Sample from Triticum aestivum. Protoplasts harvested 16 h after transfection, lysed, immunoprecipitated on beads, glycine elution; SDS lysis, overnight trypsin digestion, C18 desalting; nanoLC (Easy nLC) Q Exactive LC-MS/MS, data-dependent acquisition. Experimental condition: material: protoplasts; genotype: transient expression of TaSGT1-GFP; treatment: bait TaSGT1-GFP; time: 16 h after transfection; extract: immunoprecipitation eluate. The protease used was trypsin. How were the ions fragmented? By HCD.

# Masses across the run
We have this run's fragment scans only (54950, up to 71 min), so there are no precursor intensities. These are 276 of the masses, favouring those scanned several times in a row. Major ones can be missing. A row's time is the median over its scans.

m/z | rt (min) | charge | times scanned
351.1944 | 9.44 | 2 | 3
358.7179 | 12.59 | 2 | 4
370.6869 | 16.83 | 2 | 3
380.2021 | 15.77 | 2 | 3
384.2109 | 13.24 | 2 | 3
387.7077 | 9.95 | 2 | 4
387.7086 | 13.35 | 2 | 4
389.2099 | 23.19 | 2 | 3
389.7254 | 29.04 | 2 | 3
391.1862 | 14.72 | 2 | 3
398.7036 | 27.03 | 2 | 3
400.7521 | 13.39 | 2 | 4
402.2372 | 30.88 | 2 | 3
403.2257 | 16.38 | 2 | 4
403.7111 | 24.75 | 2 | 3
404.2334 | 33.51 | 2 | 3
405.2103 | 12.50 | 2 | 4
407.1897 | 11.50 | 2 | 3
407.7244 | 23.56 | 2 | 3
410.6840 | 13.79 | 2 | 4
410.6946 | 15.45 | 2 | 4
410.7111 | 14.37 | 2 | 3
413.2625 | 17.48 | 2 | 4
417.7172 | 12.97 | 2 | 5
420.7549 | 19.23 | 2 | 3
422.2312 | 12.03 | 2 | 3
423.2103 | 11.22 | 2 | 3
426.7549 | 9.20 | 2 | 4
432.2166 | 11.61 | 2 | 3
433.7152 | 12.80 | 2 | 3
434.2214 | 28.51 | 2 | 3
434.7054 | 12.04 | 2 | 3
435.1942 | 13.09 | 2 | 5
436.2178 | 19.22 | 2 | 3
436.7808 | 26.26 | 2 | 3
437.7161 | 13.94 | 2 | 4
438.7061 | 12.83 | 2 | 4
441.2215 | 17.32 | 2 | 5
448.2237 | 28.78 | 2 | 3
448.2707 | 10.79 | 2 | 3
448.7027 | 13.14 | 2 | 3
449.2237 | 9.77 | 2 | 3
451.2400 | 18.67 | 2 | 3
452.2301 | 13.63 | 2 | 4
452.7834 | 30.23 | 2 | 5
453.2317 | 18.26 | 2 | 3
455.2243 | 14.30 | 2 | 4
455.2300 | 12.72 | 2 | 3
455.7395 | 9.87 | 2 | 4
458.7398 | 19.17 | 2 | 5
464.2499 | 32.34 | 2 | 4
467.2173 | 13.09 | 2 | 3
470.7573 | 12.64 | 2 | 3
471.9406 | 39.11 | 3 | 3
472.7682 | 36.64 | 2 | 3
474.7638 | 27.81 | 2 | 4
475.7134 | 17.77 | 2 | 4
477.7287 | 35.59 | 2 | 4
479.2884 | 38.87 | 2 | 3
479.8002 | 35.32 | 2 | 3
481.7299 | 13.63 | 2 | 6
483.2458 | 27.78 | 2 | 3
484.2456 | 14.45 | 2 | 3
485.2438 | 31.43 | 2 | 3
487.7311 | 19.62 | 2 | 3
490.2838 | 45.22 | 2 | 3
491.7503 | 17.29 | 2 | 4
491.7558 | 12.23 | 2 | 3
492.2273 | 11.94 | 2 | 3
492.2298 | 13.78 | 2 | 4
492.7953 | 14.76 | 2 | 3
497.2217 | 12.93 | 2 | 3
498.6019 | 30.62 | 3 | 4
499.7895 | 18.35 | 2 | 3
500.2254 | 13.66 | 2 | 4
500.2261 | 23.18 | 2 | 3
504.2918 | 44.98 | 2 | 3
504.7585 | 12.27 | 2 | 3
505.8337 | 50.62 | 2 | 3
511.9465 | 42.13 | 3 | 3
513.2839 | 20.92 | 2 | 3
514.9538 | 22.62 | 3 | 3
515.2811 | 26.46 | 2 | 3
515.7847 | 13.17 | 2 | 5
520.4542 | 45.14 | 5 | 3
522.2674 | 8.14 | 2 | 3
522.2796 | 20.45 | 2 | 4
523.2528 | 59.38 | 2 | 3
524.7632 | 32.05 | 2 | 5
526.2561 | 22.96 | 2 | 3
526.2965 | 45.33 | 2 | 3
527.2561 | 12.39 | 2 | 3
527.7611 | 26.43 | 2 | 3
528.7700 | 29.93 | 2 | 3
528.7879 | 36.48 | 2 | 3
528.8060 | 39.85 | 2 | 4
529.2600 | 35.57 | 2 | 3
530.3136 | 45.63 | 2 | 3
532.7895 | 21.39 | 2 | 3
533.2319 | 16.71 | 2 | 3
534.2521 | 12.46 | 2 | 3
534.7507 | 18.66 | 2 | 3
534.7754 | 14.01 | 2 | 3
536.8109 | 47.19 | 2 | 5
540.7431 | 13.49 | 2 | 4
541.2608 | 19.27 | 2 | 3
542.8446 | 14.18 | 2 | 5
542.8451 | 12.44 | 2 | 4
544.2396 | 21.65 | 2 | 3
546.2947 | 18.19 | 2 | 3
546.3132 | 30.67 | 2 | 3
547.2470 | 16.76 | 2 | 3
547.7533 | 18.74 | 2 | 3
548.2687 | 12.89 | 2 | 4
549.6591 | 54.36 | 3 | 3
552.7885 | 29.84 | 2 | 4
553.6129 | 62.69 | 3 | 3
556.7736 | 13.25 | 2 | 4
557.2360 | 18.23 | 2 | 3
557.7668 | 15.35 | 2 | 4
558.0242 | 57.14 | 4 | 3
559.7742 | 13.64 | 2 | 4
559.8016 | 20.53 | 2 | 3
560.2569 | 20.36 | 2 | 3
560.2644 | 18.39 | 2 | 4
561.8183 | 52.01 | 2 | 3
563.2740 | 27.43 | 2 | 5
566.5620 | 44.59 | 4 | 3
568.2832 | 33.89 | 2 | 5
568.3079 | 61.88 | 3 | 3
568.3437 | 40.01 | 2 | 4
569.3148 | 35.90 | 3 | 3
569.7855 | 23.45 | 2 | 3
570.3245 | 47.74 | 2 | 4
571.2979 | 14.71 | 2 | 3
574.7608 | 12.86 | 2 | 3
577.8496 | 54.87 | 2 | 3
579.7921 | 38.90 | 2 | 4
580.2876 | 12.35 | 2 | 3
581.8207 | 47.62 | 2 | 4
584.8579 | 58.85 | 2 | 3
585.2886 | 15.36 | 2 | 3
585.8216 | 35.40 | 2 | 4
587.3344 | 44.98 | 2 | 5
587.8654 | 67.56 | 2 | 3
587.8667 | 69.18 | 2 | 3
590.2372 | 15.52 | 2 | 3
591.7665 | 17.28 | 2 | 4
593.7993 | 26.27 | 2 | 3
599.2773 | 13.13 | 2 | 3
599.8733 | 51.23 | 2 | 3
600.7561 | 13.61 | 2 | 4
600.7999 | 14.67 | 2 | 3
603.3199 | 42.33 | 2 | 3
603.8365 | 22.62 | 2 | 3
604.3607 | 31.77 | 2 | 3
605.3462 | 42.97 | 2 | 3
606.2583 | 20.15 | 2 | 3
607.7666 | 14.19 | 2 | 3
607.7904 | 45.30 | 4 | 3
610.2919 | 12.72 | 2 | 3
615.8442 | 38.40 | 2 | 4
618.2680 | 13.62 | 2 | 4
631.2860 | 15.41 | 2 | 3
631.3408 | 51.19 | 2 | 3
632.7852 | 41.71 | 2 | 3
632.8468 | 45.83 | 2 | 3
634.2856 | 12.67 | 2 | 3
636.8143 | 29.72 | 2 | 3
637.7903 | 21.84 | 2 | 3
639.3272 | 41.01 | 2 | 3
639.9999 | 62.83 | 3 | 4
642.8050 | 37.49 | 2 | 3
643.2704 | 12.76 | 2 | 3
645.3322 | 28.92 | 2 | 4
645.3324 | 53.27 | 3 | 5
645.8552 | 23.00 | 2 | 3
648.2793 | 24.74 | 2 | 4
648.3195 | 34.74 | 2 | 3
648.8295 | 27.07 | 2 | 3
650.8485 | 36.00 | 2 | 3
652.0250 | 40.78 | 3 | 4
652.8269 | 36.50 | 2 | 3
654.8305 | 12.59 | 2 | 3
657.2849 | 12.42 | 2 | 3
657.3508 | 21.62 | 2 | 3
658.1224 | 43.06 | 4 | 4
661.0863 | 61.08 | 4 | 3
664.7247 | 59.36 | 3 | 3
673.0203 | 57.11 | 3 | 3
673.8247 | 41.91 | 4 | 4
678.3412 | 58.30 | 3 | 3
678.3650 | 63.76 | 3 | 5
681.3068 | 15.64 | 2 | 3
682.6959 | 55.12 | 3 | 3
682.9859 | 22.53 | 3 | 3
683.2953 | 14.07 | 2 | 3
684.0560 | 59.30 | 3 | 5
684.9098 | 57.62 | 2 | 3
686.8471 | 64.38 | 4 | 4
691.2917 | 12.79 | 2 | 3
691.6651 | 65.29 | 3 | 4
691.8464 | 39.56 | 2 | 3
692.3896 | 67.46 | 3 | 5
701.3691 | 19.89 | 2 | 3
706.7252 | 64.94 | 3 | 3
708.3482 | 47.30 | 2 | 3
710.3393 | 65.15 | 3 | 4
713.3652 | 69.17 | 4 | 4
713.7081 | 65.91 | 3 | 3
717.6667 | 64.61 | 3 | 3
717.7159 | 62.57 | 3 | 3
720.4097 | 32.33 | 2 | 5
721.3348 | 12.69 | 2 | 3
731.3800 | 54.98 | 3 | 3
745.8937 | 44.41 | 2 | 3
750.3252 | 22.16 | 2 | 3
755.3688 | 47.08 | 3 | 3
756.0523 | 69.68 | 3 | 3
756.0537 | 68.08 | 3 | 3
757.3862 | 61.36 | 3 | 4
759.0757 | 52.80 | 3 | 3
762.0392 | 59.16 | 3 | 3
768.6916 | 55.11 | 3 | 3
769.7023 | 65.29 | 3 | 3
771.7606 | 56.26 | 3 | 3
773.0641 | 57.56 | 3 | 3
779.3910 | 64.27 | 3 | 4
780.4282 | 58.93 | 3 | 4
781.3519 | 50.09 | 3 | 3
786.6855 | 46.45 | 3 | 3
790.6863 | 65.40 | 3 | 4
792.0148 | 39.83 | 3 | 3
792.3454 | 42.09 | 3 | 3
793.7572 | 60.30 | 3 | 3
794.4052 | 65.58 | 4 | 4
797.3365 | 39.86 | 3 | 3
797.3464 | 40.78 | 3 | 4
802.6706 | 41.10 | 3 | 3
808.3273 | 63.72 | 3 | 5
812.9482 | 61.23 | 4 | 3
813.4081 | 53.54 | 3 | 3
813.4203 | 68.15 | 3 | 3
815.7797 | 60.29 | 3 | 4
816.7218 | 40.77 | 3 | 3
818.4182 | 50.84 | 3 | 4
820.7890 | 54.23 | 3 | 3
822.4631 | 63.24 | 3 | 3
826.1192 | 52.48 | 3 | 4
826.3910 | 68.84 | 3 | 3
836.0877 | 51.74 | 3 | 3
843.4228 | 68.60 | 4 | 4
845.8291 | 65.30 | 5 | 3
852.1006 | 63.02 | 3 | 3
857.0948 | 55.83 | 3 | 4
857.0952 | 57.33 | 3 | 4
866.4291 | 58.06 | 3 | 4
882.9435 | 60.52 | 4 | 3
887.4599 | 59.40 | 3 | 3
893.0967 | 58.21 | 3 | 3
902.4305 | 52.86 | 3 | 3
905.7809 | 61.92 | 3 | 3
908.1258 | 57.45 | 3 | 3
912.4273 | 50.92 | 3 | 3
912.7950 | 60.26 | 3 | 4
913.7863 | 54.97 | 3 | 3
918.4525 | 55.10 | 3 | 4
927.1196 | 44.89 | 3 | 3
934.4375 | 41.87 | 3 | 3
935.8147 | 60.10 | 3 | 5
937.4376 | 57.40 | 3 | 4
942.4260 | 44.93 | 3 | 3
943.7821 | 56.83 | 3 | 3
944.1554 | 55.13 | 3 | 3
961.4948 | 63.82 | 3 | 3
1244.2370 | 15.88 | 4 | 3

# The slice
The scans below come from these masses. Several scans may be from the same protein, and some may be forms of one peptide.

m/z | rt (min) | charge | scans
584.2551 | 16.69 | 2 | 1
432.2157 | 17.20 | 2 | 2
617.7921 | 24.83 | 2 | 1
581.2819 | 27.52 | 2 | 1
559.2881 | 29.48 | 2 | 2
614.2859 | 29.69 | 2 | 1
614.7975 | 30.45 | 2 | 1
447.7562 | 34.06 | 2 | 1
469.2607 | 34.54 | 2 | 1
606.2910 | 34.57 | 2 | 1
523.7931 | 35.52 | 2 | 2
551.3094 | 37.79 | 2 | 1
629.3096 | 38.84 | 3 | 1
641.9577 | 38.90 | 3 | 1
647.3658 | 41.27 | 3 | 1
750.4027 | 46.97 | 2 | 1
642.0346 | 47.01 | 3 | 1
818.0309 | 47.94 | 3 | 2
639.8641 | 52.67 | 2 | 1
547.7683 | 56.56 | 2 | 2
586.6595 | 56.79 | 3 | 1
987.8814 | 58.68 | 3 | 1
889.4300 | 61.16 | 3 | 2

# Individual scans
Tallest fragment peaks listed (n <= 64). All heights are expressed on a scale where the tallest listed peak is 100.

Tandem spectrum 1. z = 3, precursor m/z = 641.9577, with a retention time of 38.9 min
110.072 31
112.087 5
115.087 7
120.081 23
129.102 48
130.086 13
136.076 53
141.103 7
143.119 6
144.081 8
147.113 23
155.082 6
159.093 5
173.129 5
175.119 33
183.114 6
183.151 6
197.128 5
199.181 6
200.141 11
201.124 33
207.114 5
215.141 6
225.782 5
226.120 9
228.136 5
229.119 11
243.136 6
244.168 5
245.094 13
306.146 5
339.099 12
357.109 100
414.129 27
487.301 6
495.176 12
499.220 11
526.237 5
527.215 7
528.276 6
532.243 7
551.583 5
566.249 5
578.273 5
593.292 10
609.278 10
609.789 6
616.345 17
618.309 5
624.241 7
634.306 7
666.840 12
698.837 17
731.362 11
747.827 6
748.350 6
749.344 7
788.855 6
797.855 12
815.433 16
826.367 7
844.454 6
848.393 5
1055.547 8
Proposed peptides:
#1 DITPDDKQELDEALQR, carrying a calcium ion in place of two protons (+37.947 Da) at an undetermined site 40%
Interpreted peaks:
175.119 → y1
487.301 → y4
616.345 → y5
731.362 → y6
844.454 → y7
797.855 → y13++
532.243 → y13+++
229.119 → b2
788.855 → y13-H2O++
201.124 → a2
112.087 → R-NH3 immonium

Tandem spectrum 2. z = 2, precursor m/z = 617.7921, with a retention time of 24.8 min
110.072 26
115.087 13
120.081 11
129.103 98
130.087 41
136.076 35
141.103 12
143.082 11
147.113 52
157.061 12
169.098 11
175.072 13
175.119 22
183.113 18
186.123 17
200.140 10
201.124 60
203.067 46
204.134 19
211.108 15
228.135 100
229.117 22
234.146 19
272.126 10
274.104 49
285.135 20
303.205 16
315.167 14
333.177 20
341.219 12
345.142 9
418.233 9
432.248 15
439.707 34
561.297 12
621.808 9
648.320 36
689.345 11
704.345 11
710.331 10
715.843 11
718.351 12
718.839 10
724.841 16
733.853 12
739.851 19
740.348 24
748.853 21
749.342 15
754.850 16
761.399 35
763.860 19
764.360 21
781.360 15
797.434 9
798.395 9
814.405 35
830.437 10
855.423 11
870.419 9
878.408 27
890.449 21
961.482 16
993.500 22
Proposed peptides:
#1 SDAAEISEVEGK 99%
From: Co-chaperone protein p23 (CFC21_102870, A0A9R1N5S9)
Interpreted peaks:
147.113 → y1
204.134 → y2
333.177 → y3
432.248 → y4
561.297 → y5
648.320 → y6
761.399 → y7
890.449 → y8
961.482 → y9
203.067 → b2
274.104 → b3
345.142 → b4
129.103 → y1-H2O
130.087 → y1-NH3
186.123 → y2-H2O
315.167 → y3-H2O
175.072 → a2
272.126 → internal AAE

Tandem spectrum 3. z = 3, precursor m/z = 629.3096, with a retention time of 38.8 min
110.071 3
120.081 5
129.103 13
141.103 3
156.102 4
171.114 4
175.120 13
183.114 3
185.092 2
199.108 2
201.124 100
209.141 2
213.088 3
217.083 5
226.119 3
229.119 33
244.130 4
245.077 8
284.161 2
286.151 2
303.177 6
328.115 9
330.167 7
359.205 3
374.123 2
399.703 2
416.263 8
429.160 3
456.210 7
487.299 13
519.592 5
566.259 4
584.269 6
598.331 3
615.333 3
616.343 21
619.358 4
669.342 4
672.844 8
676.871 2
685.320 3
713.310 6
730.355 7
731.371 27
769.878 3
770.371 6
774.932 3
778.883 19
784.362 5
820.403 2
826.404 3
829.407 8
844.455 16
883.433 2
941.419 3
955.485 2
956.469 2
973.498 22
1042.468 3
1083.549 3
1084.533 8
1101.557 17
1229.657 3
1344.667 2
Proposed peptides:
#1 DITPDDKQELDEALQR 99%
Interpreted peaks:
175.120 → y1
303.177 → y2
416.263 → y3
487.299 → y4
616.343 → y5
731.371 → y6
844.455 → y7
973.498 → y8
1101.557 → y9
1229.657 → y10
615.333 → y10++
672.844 → y11++
730.355 → y12++
778.883 → y13++
519.592 → y13+++
829.407 → y14++
229.119 → b2
330.167 → b3
1042.468 → b9
286.151 → y2-NH3
598.331 → y5-H2O
955.485 → y8-H2O
956.469 → y8-NH3
1083.549 → y9-H2O
1084.533 → y9-NH3
769.878 → y13-H2O++
770.371 → y13-NH3++
820.403 → y14-H2O++
201.124 → a2
171.114 → internal TP-CO
185.092 → internal PD-CO
199.108 → internal TP
213.088 → internal PD
244.130 → internal DK
328.115 → internal PDD
429.160 → internal TPDD
456.210 → internal PDDK
584.269 → internal PDDKQ
713.310 → internal PDDKQE
Further peaks fit a co-eluting peptide: DEEVDYFPSR (2+, m/z 628.78): b2 245.077, y3 359.205, b3 374.123, y5 669.342, y6 784.362, y7 883.433

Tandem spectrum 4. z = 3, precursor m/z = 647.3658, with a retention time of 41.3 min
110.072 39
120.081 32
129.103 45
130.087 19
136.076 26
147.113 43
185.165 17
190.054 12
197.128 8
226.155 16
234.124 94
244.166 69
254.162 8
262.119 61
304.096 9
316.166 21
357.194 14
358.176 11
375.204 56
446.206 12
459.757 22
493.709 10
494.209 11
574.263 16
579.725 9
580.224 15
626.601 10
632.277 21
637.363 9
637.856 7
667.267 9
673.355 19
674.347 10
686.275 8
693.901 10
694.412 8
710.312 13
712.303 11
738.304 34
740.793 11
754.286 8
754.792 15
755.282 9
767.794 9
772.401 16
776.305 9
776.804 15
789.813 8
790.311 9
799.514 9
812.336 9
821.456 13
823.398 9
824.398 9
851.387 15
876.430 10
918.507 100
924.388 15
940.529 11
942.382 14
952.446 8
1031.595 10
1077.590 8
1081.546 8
Proposed peptides:
#1 RLEQLVNSHPVILFM[Oxidation]K 60%
#2 RPSTAERRPVTRDTGLK 10%
From: Thioredoxin domain-containing protein (LOC123181221, A0A3B5ZSR1), if the peptide is right
Interpreted peaks (top candidate):
147.113 → y1
940.529 → b8
1077.590 → b9
637.363 → b11++
693.901 → b12++
129.103 → y1-H2O
130.087 → y1-NH3
799.514 → y7-CH4SO
110.072 → H immonium
120.081 → F immonium

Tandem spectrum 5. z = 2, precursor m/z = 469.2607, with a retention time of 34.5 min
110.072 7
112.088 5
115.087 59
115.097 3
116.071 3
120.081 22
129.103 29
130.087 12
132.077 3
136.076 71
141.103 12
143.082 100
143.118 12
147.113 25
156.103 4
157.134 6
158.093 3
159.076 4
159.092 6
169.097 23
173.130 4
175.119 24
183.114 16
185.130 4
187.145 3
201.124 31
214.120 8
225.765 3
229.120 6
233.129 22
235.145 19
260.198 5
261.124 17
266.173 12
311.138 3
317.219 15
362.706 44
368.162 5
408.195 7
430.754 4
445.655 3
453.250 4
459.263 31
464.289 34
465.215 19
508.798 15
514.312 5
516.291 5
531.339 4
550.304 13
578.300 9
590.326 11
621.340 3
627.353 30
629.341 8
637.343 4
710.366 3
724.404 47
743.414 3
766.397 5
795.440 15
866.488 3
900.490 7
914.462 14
Proposed peptides:
#1 AAAPYFGIK 99%
From: Nudix hydrolase domain-containing protein (LOC123111718, A0A3B6LJL4)
Interpreted peaks:
147.113 → y1
260.198 → y2
317.219 → y3
464.289 → y4
627.353 → y5
724.404 → y6
362.706 → y6++
795.440 → y7
143.082 → b2
214.120 → b3
129.103 → y1-H2O
130.087 → y1-NH3
115.087 → a2
141.103 → internal AP-CO
169.097 → internal AP
233.129 → internal PY-CO
261.124 → internal PY
311.138 → internal YF
368.162 → internal YFG
408.195 → internal PYF
465.215 → internal PYFG
578.300 → internal PYFGI
120.081 → F immonium
136.076 → Y immonium

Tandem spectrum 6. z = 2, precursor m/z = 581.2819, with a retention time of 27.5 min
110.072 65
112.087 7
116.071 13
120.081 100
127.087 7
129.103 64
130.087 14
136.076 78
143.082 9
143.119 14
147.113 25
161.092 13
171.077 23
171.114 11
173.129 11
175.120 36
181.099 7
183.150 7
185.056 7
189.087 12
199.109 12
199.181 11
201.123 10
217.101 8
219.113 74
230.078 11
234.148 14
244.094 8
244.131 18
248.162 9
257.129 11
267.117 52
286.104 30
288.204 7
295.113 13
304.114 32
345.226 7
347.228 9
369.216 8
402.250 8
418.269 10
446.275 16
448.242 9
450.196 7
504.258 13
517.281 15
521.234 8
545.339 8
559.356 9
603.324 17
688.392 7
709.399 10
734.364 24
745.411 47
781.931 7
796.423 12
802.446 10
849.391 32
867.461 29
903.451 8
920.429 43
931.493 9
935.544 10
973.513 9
Proposed peptides:
#1 YMASYQALSK 99%
From: Uroporphyrinogen decarboxylase (TRAES_3BF055400010CFD_c1, A0A077S1T7)
Interpreted peaks:
147.113 → y1
234.148 → y2
347.228 → y3
418.269 → y4
709.399 → y6
796.423 → y7
867.461 → y8
295.113 → b2
129.103 → y1-H2O
130.087 → y1-NH3
267.117 → a2
136.076 → Y immonium

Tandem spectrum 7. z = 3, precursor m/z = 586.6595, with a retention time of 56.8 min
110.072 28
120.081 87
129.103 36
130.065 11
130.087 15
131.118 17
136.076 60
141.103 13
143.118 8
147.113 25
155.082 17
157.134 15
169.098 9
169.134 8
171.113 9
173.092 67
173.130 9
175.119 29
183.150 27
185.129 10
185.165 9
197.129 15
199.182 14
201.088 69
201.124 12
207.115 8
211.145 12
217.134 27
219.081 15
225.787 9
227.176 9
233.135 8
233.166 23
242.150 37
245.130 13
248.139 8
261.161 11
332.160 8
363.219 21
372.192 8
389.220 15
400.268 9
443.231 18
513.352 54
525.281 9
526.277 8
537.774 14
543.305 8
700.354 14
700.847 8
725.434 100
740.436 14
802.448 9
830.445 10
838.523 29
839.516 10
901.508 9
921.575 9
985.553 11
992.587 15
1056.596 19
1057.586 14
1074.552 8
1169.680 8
Proposed peptides:
#1 AELQFLAM[Oxidation]LPDLRPK 99%
From: NAD(P)H-quinone oxidoreductase subunit N, chloroplastic (LOC123071818, A0A9R1FNS5)
Interpreted peaks:
147.113 → y1
400.268 → y3
513.352 → y4
725.434 → y6
363.219 → y6++
838.523 → y7
985.553 → y8
1056.596 → y9
1169.680 → y10
201.088 → b2
129.103 → y1-H2O
130.087 → y1-NH3
992.587 → y9-CH4SO
173.092 → a2
157.134 → internal LA-CO
183.150 → internal LP-CO
185.129 → internal LA
211.145 → internal LP
219.081 → internal AM[Oxidation]
233.166 → internal FL-CO
242.150 → internal LQ
261.161 → internal FL
389.220 → internal LQF
120.081 → F immonium

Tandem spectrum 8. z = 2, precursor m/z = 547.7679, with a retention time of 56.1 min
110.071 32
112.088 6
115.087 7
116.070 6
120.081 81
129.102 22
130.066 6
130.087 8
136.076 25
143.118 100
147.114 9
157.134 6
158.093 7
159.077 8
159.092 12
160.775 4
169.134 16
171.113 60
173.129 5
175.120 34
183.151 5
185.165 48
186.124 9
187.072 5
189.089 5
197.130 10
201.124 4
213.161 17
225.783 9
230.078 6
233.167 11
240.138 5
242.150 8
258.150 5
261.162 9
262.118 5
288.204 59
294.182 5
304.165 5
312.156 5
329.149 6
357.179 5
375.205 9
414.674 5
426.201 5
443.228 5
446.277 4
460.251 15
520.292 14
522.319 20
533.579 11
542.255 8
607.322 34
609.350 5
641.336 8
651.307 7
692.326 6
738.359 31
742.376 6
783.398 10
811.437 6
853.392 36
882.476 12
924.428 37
Proposed peptides:
#1 GLADMFGDLR 99%
From: pyruvate dehydrogenase (acetyl-transferring) (CFC21_067522, A0A9R1KNU9)
Interpreted peaks:
175.120 → y1
288.204 → y2
460.251 → y4
607.322 → y5
304.165 → y5++
738.359 → y6
853.392 → y7
924.428 → y8
171.113 → b2
242.150 → b3
357.179 → b4
158.093 → y1-NH3
443.228 → y4-NH3
143.118 → a2
159.077 → internal AD-CO
187.072 → internal AD
112.088 → R-NH3 immonium
120.081 → F immonium

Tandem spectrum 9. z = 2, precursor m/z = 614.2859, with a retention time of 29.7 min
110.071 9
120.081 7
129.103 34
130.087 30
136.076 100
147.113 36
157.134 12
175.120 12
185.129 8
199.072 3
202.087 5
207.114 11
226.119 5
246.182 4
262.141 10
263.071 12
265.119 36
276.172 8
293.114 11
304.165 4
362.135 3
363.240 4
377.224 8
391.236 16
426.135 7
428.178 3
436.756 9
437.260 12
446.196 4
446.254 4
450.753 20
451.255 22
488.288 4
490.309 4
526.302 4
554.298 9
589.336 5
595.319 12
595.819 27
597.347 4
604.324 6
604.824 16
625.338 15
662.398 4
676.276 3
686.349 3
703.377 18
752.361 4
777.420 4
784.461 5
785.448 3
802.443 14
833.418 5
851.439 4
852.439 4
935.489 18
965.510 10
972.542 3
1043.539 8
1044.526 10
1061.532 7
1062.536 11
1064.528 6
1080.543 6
Proposed peptides:
#1 M[Oxidation]DYVNTALER 98%
Interpreted peaks:
175.120 → y1
304.165 → y2
488.288 → y4
589.336 → y5
703.377 → y6
802.443 → y7
965.510 → y8
1080.543 → y9
263.071 → b2
426.135 → b3
686.349 → y6-NH3
1062.536 → y9-H2O
199.072 → b2-CH4SO
362.135 → b3-CH4SO
136.076 → Y immonium

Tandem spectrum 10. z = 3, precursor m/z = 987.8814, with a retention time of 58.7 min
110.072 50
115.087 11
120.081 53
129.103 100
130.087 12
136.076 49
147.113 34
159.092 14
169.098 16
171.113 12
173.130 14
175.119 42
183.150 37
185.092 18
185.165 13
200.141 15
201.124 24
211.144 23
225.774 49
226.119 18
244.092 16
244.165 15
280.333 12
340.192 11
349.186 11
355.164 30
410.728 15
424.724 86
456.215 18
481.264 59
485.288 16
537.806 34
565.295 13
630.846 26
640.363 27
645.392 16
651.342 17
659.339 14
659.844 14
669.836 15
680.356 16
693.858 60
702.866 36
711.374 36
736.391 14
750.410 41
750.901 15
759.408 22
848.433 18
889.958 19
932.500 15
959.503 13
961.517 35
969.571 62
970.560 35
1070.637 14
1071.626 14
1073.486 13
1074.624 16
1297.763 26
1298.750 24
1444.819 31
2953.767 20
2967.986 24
Proposed peptides:
#1 SARPAVEHLIGEGSIFGGLTPQVVQASLK 99%
From: Cupin type-1 domain-containing protein (LOC123113029, A0A3B6LSA0)
Interpreted peaks:
147.113 → y1
645.392 → y6
969.571 → y9
485.288 → y9++
1070.637 → y10
1297.763 → y13
1444.819 → y14
711.374 → b7
848.433 → b8
424.724 → b8++
961.517 → b9
481.264 → b9++
1074.624 → b10
537.806 → b10++
630.846 → b12++
659.339 → b13++
702.866 → b14++
759.408 → b15++
889.958 → b18++
129.103 → y1-H2O
130.087 → y1-NH3
201.124 → y4-NH3++
640.363 → y13-H2O++
693.858 → b14-H2O++
750.410 → b15-H2O++
750.901 → b15-NH3++
169.098 → internal PA
171.113 → internal AV
226.119 → internal PQ
244.092 → internal GEG
110.072 → H immonium
120.081 → F immonium
659.844 → b13++ iso1

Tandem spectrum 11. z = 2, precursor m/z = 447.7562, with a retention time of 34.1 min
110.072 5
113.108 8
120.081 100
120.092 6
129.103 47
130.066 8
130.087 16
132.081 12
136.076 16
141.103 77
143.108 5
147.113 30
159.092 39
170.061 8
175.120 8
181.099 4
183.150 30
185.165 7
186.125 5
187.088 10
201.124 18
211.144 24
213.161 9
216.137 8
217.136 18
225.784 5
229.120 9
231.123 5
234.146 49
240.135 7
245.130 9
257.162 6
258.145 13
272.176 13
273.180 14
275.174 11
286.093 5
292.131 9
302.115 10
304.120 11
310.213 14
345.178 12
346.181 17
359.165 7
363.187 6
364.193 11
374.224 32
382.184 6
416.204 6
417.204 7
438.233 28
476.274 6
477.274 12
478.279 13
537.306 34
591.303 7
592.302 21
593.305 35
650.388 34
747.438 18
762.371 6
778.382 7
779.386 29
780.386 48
Proposed peptides:
#1 FPLVYQK 99%
From: 60S ribosomal protein L18a (LOC123183122, A0A1D5SRX8)
Interpreted peaks:
147.113 → y1
275.174 → y2
438.233 → y3
537.306 → y4
650.388 → y5
747.438 → y6
374.224 → y6++
245.130 → b2
129.103 → y1-H2O
130.087 → y1-NH3
257.162 → y2-H2O
258.145 → y2-NH3
217.136 → a2
310.213 → internal PLV
120.081 → F immonium
136.076 → Y immonium

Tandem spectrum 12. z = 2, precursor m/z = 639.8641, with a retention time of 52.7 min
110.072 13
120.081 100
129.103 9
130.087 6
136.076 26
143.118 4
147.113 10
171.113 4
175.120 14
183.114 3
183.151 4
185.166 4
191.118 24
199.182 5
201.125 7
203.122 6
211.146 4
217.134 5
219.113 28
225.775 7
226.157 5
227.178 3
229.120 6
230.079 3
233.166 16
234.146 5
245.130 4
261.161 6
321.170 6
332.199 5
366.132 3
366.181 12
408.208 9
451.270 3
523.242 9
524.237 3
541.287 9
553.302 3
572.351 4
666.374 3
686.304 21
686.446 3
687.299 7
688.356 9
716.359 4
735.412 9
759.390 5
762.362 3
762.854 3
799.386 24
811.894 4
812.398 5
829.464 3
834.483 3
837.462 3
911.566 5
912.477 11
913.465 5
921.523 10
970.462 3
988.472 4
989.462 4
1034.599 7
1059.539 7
Proposed peptides:
#1 FPLSVYGVVAAR 80%
From: DUF6598 domain-containing protein (CFC21_045789, A0A9R1JZ10), if the peptide is right
Interpreted peaks:
175.120 → y1
572.351 → y6
735.412 → y7
834.483 → y8
921.523 → y9
1034.599 → y10
245.130 → b2
217.134 → a2
120.081 → F immonium
136.076 → Y immonium

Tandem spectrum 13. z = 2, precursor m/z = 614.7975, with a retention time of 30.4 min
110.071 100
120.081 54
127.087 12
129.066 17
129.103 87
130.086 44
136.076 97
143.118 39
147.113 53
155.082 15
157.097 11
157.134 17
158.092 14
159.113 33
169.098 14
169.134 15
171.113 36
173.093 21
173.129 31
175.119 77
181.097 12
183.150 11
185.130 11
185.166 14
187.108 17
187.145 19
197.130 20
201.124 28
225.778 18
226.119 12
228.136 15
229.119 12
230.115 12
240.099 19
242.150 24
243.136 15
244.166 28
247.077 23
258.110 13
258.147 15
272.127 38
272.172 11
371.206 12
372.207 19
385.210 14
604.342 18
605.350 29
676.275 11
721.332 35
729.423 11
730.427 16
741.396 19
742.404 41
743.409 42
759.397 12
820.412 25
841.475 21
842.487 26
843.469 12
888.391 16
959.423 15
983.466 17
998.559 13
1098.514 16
Proposed peptides:
#1 IGVAMDYSASSK 90%
From: UspA domain-containing protein (LOC123170434, A0A1D6RE03)
Interpreted peaks:
147.113 → y1
888.391 → y8
959.423 → y9
171.113 → b2
129.103 → y1-H2O
130.086 → y1-NH3
143.118 → a2
136.076 → Y immonium

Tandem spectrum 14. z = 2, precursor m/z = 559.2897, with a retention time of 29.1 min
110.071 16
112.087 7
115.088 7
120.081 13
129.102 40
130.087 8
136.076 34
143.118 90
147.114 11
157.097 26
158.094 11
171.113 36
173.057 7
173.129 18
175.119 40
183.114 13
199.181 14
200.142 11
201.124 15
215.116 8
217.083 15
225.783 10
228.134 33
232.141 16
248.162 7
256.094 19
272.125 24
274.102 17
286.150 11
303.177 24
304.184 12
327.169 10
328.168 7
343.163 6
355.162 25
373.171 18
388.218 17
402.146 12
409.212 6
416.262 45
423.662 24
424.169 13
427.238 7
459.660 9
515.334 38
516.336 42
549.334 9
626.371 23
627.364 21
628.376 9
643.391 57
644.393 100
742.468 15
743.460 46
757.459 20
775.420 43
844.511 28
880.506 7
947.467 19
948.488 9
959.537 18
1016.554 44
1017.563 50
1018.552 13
Proposed peptides:
#1 GLGDPESTLTK 99%
From: NAD(P)H-quinone oxidoreductase subunit N, chloroplastic (LOC123071818, A0A9R1FNS5)
Interpreted peaks:
147.114 → y1
248.162 → y2
549.334 → y5
775.420 → y7
388.218 → y7++
947.467 → y9
171.113 → b2
228.134 → b3
343.163 → b4
129.102 → y1-H2O
130.087 → y1-NH3
143.118 → a2
200.142 → a3
Further peaks fit a co-eluting peptide: VGDTVQVIAGR (2+, m/z 557.81): b2 157.097, y1 175.119, y2 232.141, b3 272.125, y3 303.177, b4 373.171, y4 416.262, y5 515.334, y6 643.391

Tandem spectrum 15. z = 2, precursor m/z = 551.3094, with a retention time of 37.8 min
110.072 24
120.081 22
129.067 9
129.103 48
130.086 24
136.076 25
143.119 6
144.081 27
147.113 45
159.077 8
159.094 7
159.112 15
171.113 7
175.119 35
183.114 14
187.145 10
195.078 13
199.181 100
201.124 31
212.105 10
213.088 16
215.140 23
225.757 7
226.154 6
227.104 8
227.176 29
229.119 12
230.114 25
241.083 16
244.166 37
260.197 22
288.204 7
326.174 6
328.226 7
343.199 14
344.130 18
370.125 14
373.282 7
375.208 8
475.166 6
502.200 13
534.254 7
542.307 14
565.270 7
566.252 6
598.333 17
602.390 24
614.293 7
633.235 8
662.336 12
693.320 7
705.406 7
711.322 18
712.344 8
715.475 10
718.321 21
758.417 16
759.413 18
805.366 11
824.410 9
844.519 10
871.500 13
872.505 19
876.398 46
Proposed peptides:
#1 QEELTQILK 95%
From: YbaK/aminoacyl-tRNA synthetase-associated domain-containing protein (LOC123128566, A0A3B6NUU4)
Interpreted peaks:
147.113 → y1
260.197 → y2
373.282 → y3
602.390 → y5
715.475 → y6
844.519 → y7
129.103 → y1-H2O
130.086 → y1-NH3
241.083 → b2-NH3
370.125 → b3-NH3
824.410 → b7-H2O
230.114 → a2
542.307 → parent-H2O++
343.199 → internal LTQ

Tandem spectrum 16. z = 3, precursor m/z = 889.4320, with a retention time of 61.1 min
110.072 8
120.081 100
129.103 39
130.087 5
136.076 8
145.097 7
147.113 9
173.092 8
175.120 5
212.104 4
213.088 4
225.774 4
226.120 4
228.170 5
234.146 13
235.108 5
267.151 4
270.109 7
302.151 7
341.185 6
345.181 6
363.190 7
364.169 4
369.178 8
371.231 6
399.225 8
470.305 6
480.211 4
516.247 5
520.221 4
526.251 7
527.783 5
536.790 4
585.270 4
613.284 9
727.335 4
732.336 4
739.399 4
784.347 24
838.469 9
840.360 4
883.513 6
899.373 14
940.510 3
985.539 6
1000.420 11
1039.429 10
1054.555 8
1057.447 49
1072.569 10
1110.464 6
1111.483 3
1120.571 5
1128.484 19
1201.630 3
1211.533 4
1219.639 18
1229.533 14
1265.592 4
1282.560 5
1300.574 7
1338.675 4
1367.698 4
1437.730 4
Proposed peptides:
#1 VKLEPDGVFSFFATAGTDGNSYESK 90%
From: Co-chaperone protein p23 (CFC21_102870, A0A9R1N5S9)
Interpreted peaks:
147.113 → y1
234.146 → y2
363.190 → y3
526.251 → y4
613.284 → y5
727.335 → y6
364.169 → y6++
784.347 → y7
899.373 → y8
1000.420 → y9
1057.447 → y10
1128.484 → y11
1229.533 → y12
1300.574 → y13
228.170 → b2
470.305 → b4
739.399 → b7
838.469 → b8
985.539 → b9
1072.569 → b10
536.790 → b10++
1219.639 → b11
1437.730 → b13
129.103 → y1-H2O
130.087 → y1-NH3
345.181 → y3-H2O
173.092 → y3-H2O++
1039.429 → y10-H2O
520.221 → y10-H2O++
1110.464 → y11-H2O
1211.533 → y12-H2O
1282.560 → y13-H2O
1054.555 → b10-H2O
527.783 → b10-H2O++
1201.630 → b11-H2O
213.088 → internal PD
235.108 → internal FS
270.109 → internal PDG
369.178 → internal PDGV
371.231 → internal KLE
516.247 → internal PDGVF
120.081 → F immonium
136.076 → Y immonium

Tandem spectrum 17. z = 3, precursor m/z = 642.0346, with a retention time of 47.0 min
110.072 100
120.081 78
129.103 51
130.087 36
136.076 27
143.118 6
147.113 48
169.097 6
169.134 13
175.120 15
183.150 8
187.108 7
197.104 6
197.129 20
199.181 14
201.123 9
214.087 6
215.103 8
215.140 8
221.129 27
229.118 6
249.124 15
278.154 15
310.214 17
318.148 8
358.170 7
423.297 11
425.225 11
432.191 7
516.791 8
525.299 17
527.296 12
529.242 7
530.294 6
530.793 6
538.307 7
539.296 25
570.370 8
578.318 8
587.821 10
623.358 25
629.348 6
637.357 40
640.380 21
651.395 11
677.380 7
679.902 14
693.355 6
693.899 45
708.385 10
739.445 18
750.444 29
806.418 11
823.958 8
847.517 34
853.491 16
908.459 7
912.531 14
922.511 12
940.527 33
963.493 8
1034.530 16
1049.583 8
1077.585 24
Proposed peptides:
#1 RLEQLVNSHPVILFMK 99%
From: Thioredoxin domain-containing protein (LOC123181221, A0A3B5ZSR1)
Interpreted peaks:
147.113 → y1
278.154 → y2
425.225 → y3
538.307 → y4
651.395 → y5
847.517 → y7
527.296 → b4
640.380 → b5
739.445 → b6
853.491 → b7
940.527 → b8
1077.585 → b9
539.296 → b9++
587.821 → b10++
637.357 → b11++
693.899 → b12++
129.103 → y1-H2O
130.087 → y1-NH3
623.358 → b5-NH3
922.511 → b8-H2O
530.294 → b9-H2O++
912.531 → a8
1049.583 → a9
169.134 → internal PV-CO
197.129 → internal PV
310.214 → internal PVI
423.297 → internal PVIL
570.370 → internal PVILF
110.072 → H immonium
120.081 → F immonium
530.793 → b9-H2O++ iso1

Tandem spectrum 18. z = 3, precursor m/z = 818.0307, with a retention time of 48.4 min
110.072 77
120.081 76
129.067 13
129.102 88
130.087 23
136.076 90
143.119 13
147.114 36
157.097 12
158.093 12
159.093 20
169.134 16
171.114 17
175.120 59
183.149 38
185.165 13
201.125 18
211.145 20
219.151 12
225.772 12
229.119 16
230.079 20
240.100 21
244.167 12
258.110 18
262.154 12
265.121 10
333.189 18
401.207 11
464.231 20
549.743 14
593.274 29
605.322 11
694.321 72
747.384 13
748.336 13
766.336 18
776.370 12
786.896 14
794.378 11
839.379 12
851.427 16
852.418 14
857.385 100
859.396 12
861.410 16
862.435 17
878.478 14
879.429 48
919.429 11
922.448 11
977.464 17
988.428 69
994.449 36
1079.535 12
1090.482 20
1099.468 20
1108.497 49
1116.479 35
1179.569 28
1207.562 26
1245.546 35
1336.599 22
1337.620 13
Proposed peptides:
#1 EYRDTTLN[Deamidated]GGVEQMYTEMASR 99%
From: 60S ribosomal protein L18a (LOC123183122, A0A1D5SRX8)
Interpreted peaks:
175.120 → y1
262.154 → y2
333.189 → y3
464.231 → y4
593.274 → y5
694.321 → y6
857.385 → y7
988.428 → y8
1116.479 → y9
766.336 → b6
879.429 → b7
994.449 → b8
1108.497 → b10
1207.562 → b11
1336.599 → b12
158.093 → y1-NH3
839.379 → y7-H2O
1099.468 → y9-NH3
549.743 → y9-H2O++
748.336 → b6-H2O
861.410 → b7-H2O
1090.482 → b10-H2O
265.121 → a2
851.427 → a7
1179.569 → a11
129.102 → internal GV-CO
157.097 → internal GV
201.125 → internal LN[Deamidated]-CO
229.119 → internal LN[Deamidated]
230.079 → internal N[Deamidated]GG
240.100 → internal EQ-H2O
258.110 → internal EQ
136.076 → Y immonium

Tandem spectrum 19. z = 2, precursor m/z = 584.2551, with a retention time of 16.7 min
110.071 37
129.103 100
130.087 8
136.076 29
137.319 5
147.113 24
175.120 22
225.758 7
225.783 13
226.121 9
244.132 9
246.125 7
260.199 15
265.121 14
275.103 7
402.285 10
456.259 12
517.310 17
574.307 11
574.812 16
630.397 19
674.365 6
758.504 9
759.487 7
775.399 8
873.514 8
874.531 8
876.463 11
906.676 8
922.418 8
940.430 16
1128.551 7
Proposed peptides: not identified

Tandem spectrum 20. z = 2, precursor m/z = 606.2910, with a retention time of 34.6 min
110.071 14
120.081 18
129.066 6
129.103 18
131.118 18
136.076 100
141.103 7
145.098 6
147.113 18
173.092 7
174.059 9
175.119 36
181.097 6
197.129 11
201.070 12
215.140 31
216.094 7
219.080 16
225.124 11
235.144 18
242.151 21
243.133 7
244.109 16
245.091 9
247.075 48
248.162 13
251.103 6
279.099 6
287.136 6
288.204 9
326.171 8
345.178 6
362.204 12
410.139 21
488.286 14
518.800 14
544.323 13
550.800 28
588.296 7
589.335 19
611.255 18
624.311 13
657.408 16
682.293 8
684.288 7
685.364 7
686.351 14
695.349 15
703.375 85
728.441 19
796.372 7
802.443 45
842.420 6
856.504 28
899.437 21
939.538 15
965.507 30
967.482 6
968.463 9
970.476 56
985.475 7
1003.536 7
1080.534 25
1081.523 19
Against scan 9, the neutral mass is about 15.99 Da lighter. Shared peaks include that scan's y1, y4, y5, y6, y7, y8 and y9. Shifted by that mass: scan 9's b2 to 247.075, b3 to 410.139.
Proposed peptides:
#1 MDYVNTALER 98%
Interpreted peaks:
175.119 → y1
488.286 → y4
589.335 → y5
703.375 → y6
802.443 → y7
965.507 → y8
1080.534 → y9
247.075 → b2
410.139 → b3
287.136 → y2-NH3
685.364 → y6-H2O
686.351 → y6-NH3
219.080 → a2
145.098 → internal TA-CO
173.092 → internal TA
215.140 → internal LE-CO
225.124 → internal LE-H2O
243.133 → internal LE
251.103 → internal DY-CO
279.099 → internal DY
136.076 → Y immonium

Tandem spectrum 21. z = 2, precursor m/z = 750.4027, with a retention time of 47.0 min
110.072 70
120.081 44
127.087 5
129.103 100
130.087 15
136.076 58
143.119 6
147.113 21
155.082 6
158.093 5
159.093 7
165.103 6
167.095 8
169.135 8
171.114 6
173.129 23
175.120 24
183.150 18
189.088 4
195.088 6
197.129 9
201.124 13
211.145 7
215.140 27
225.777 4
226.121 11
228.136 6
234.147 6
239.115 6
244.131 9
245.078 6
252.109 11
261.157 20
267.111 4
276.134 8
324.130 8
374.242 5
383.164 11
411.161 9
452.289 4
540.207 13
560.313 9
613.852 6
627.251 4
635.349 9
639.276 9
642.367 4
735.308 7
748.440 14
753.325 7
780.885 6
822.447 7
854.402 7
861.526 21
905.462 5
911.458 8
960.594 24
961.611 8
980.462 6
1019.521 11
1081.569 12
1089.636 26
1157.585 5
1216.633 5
Proposed peptides:
#1 SEGHEVLLFEALR 90%
From: pyruvate dehydrogenase (acetyl-transferring) (CFC21_067522, A0A9R1KNU9)
Interpreted peaks:
175.120 → y1
635.349 → y5
748.440 → y6
861.526 → y7
960.594 → y8
1089.636 → y9
613.852 → y10++
642.367 → y11++
411.161 → b4
540.207 → b5
639.276 → b6
158.093 → y1-NH3
189.088 → a2
324.130 → internal EGH
110.072 → H immonium
120.081 → F immonium

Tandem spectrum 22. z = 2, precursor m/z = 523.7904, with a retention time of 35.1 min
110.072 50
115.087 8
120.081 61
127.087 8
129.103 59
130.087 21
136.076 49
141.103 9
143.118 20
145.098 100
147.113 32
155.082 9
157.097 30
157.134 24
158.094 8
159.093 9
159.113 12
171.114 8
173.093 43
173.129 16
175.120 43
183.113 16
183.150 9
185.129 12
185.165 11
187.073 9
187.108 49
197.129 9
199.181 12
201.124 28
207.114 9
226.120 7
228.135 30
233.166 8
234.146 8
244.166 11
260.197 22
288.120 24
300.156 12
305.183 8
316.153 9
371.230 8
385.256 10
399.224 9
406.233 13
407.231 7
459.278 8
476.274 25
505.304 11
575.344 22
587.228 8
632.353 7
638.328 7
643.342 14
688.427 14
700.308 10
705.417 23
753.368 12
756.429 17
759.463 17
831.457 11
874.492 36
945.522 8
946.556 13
Proposed peptides:
#1 TADALVSELK 99%
From: RuBisCO large subunit-binding protein subunit beta, chloroplastic (LOC123189311, A0A3B6B064)
Interpreted peaks:
147.113 → y1
260.197 → y2
476.274 → y4
575.344 → y5
688.427 → y6
759.463 → y7
874.492 → y8
945.522 → y9
173.093 → b2
288.120 → b3
129.103 → y1-H2O
130.087 → y1-NH3
371.230 → y3-H2O
155.082 → b2-H2O
145.098 → a2
300.156 → internal DAL
316.153 → internal VSE
399.224 → internal DALV

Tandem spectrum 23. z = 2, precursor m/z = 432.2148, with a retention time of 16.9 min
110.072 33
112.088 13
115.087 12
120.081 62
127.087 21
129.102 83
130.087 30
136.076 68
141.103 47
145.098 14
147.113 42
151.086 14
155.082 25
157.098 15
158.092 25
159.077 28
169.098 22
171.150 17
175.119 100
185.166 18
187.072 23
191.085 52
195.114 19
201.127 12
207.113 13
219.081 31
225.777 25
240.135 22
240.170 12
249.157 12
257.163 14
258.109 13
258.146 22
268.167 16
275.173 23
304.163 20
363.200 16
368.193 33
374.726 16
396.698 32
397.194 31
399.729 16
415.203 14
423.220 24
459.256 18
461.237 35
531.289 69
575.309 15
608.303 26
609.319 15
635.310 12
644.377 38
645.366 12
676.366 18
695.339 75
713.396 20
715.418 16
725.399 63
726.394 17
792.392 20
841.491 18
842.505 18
Proposed peptides:
#1 APSFGEQK 95%
From: RuBisCO large subunit-binding protein subunit beta, chloroplastic (LOC123189311, A0A3B6B064)
Interpreted peaks:
147.113 → y1
275.173 → y2
461.237 → y4
608.303 → y5
695.339 → y6
792.392 → y7
396.698 → y7++
169.098 → b2
129.102 → y1-H2O
130.087 → y1-NH3
257.163 → y2-H2O
258.146 → y2-NH3
151.086 → b2-H2O
141.103 → a2
120.081 → F immonium

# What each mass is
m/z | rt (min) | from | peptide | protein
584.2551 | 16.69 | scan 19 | unknown | -
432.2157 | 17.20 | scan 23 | APSFGEQK | RuBisCO large subunit-binding protein subunit beta, chloroplastic (A0A3B6B064)
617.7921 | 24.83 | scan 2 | SDAAEISEVEGK | Co-chaperone protein p23 (A0A9R1N5S9)
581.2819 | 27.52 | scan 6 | YMASYQALSK | Uroporphyrinogen decarboxylase (A0A077S1T7)
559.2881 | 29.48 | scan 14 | GLGDPESTLTK | NAD(P)H-quinone oxidoreductase subunit N, chloroplastic (A0A9R1FNS5)
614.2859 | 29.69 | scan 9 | M[Oxidation]DYVNTALER | -
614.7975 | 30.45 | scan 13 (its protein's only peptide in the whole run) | IGVAMDYSASSK | UspA domain-containing protein (A0A1D6RE03) (rests on one peptide)
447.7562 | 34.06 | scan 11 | FPLVYQK | 60S ribosomal protein L18a (A0A1D5SRX8)
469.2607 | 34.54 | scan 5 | AAAPYFGIK | Nudix hydrolase domain-containing protein (A0A3B6LJL4)
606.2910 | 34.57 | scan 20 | MDYVNTALER | -
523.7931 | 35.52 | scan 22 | TADALVSELK | RuBisCO large subunit-binding protein subunit beta, chloroplastic (A0A3B6B064)
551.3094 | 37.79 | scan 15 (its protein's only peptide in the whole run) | QEELTQILK | YbaK/aminoacyl-tRNA synthetase-associated domain-containing protein (A0A3B6NUU4) (rests on one peptide)
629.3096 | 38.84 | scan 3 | DITPDDKQELDEALQR | -
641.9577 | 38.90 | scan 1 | DITPDDKQELDEALQR, carrying a calcium ion in place of two protons (+37.947 Da) at an undetermined site (only a guess) | -
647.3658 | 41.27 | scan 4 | RLEQLVNSHPVILFM[Oxidation]K (uncertain) | Thioredoxin domain-containing protein (A0A3B5ZSR1), if the peptide is right
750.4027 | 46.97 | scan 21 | SEGHEVLLFEALR | pyruvate dehydrogenase (acetyl-transferring) (A0A9R1KNU9)
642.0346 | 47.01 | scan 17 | RLEQLVNSHPVILFMK | Thioredoxin domain-containing protein (A0A3B5ZSR1)
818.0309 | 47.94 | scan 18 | EYRDTTLN[Deamidated]GGVEQMYTEMASR | 60S ribosomal protein L18a (A0A1D5SRX8)
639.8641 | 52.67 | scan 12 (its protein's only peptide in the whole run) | FPLSVYGVVAAR (uncertain) | DUF6598 domain-containing protein (A0A9R1JZ10), if the peptide is right (rests on one peptide)
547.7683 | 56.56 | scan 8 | GLADMFGDLR | pyruvate dehydrogenase (acetyl-transferring) (A0A9R1KNU9)
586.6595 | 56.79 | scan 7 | AELQFLAM[Oxidation]LPDLRPK | NAD(P)H-quinone oxidoreductase subunit N, chloroplastic (A0A9R1FNS5)
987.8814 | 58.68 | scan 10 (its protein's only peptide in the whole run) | SARPAVEHLIGEGSIFGGLTPQVVQASLK | Cupin type-1 domain-containing protein (A0A3B6LSA0) (rests on one peptide)
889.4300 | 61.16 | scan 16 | VKLEPDGVFSFFATAGTDGNSYESK | Co-chaperone protein p23 (A0A9R1N5S9)

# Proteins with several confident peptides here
- Scans 2 and 16: 2 peptides of Co-chaperone protein p23 (CFC21_102870, A0A9R1N5S9). These scans cover residues 30-54 and 210-221 of its 229 residues.
- Scans 7 and 14: 2 peptides of NAD(P)H-quinone oxidoreductase subunit N, chloroplastic (LOC123071818, A0A9R1FNS5). These scans cover residues 102-112 and 162-176 of its 208 residues.
- Scans 8 and 21: 2 peptides of pyruvate dehydrogenase (acetyl-transferring) (CFC21_067522, A0A9R1KNU9). These scans cover residues 68-80 and 112-121 of its 393 residues.
- Scans 11 and 18: 2 peptides of 60S ribosomal protein L18a (LOC123183122, A0A1D5SRX8). These scans cover residues 95-115 and 151-157 of its 178 residues.
- Scans 22 and 23: 2 peptides of RuBisCO large subunit-binding protein subunit beta, chloroplastic (LOC123189311, A0A3B6B064). These scans cover residues 156-165 and 310-317 of its 648 residues.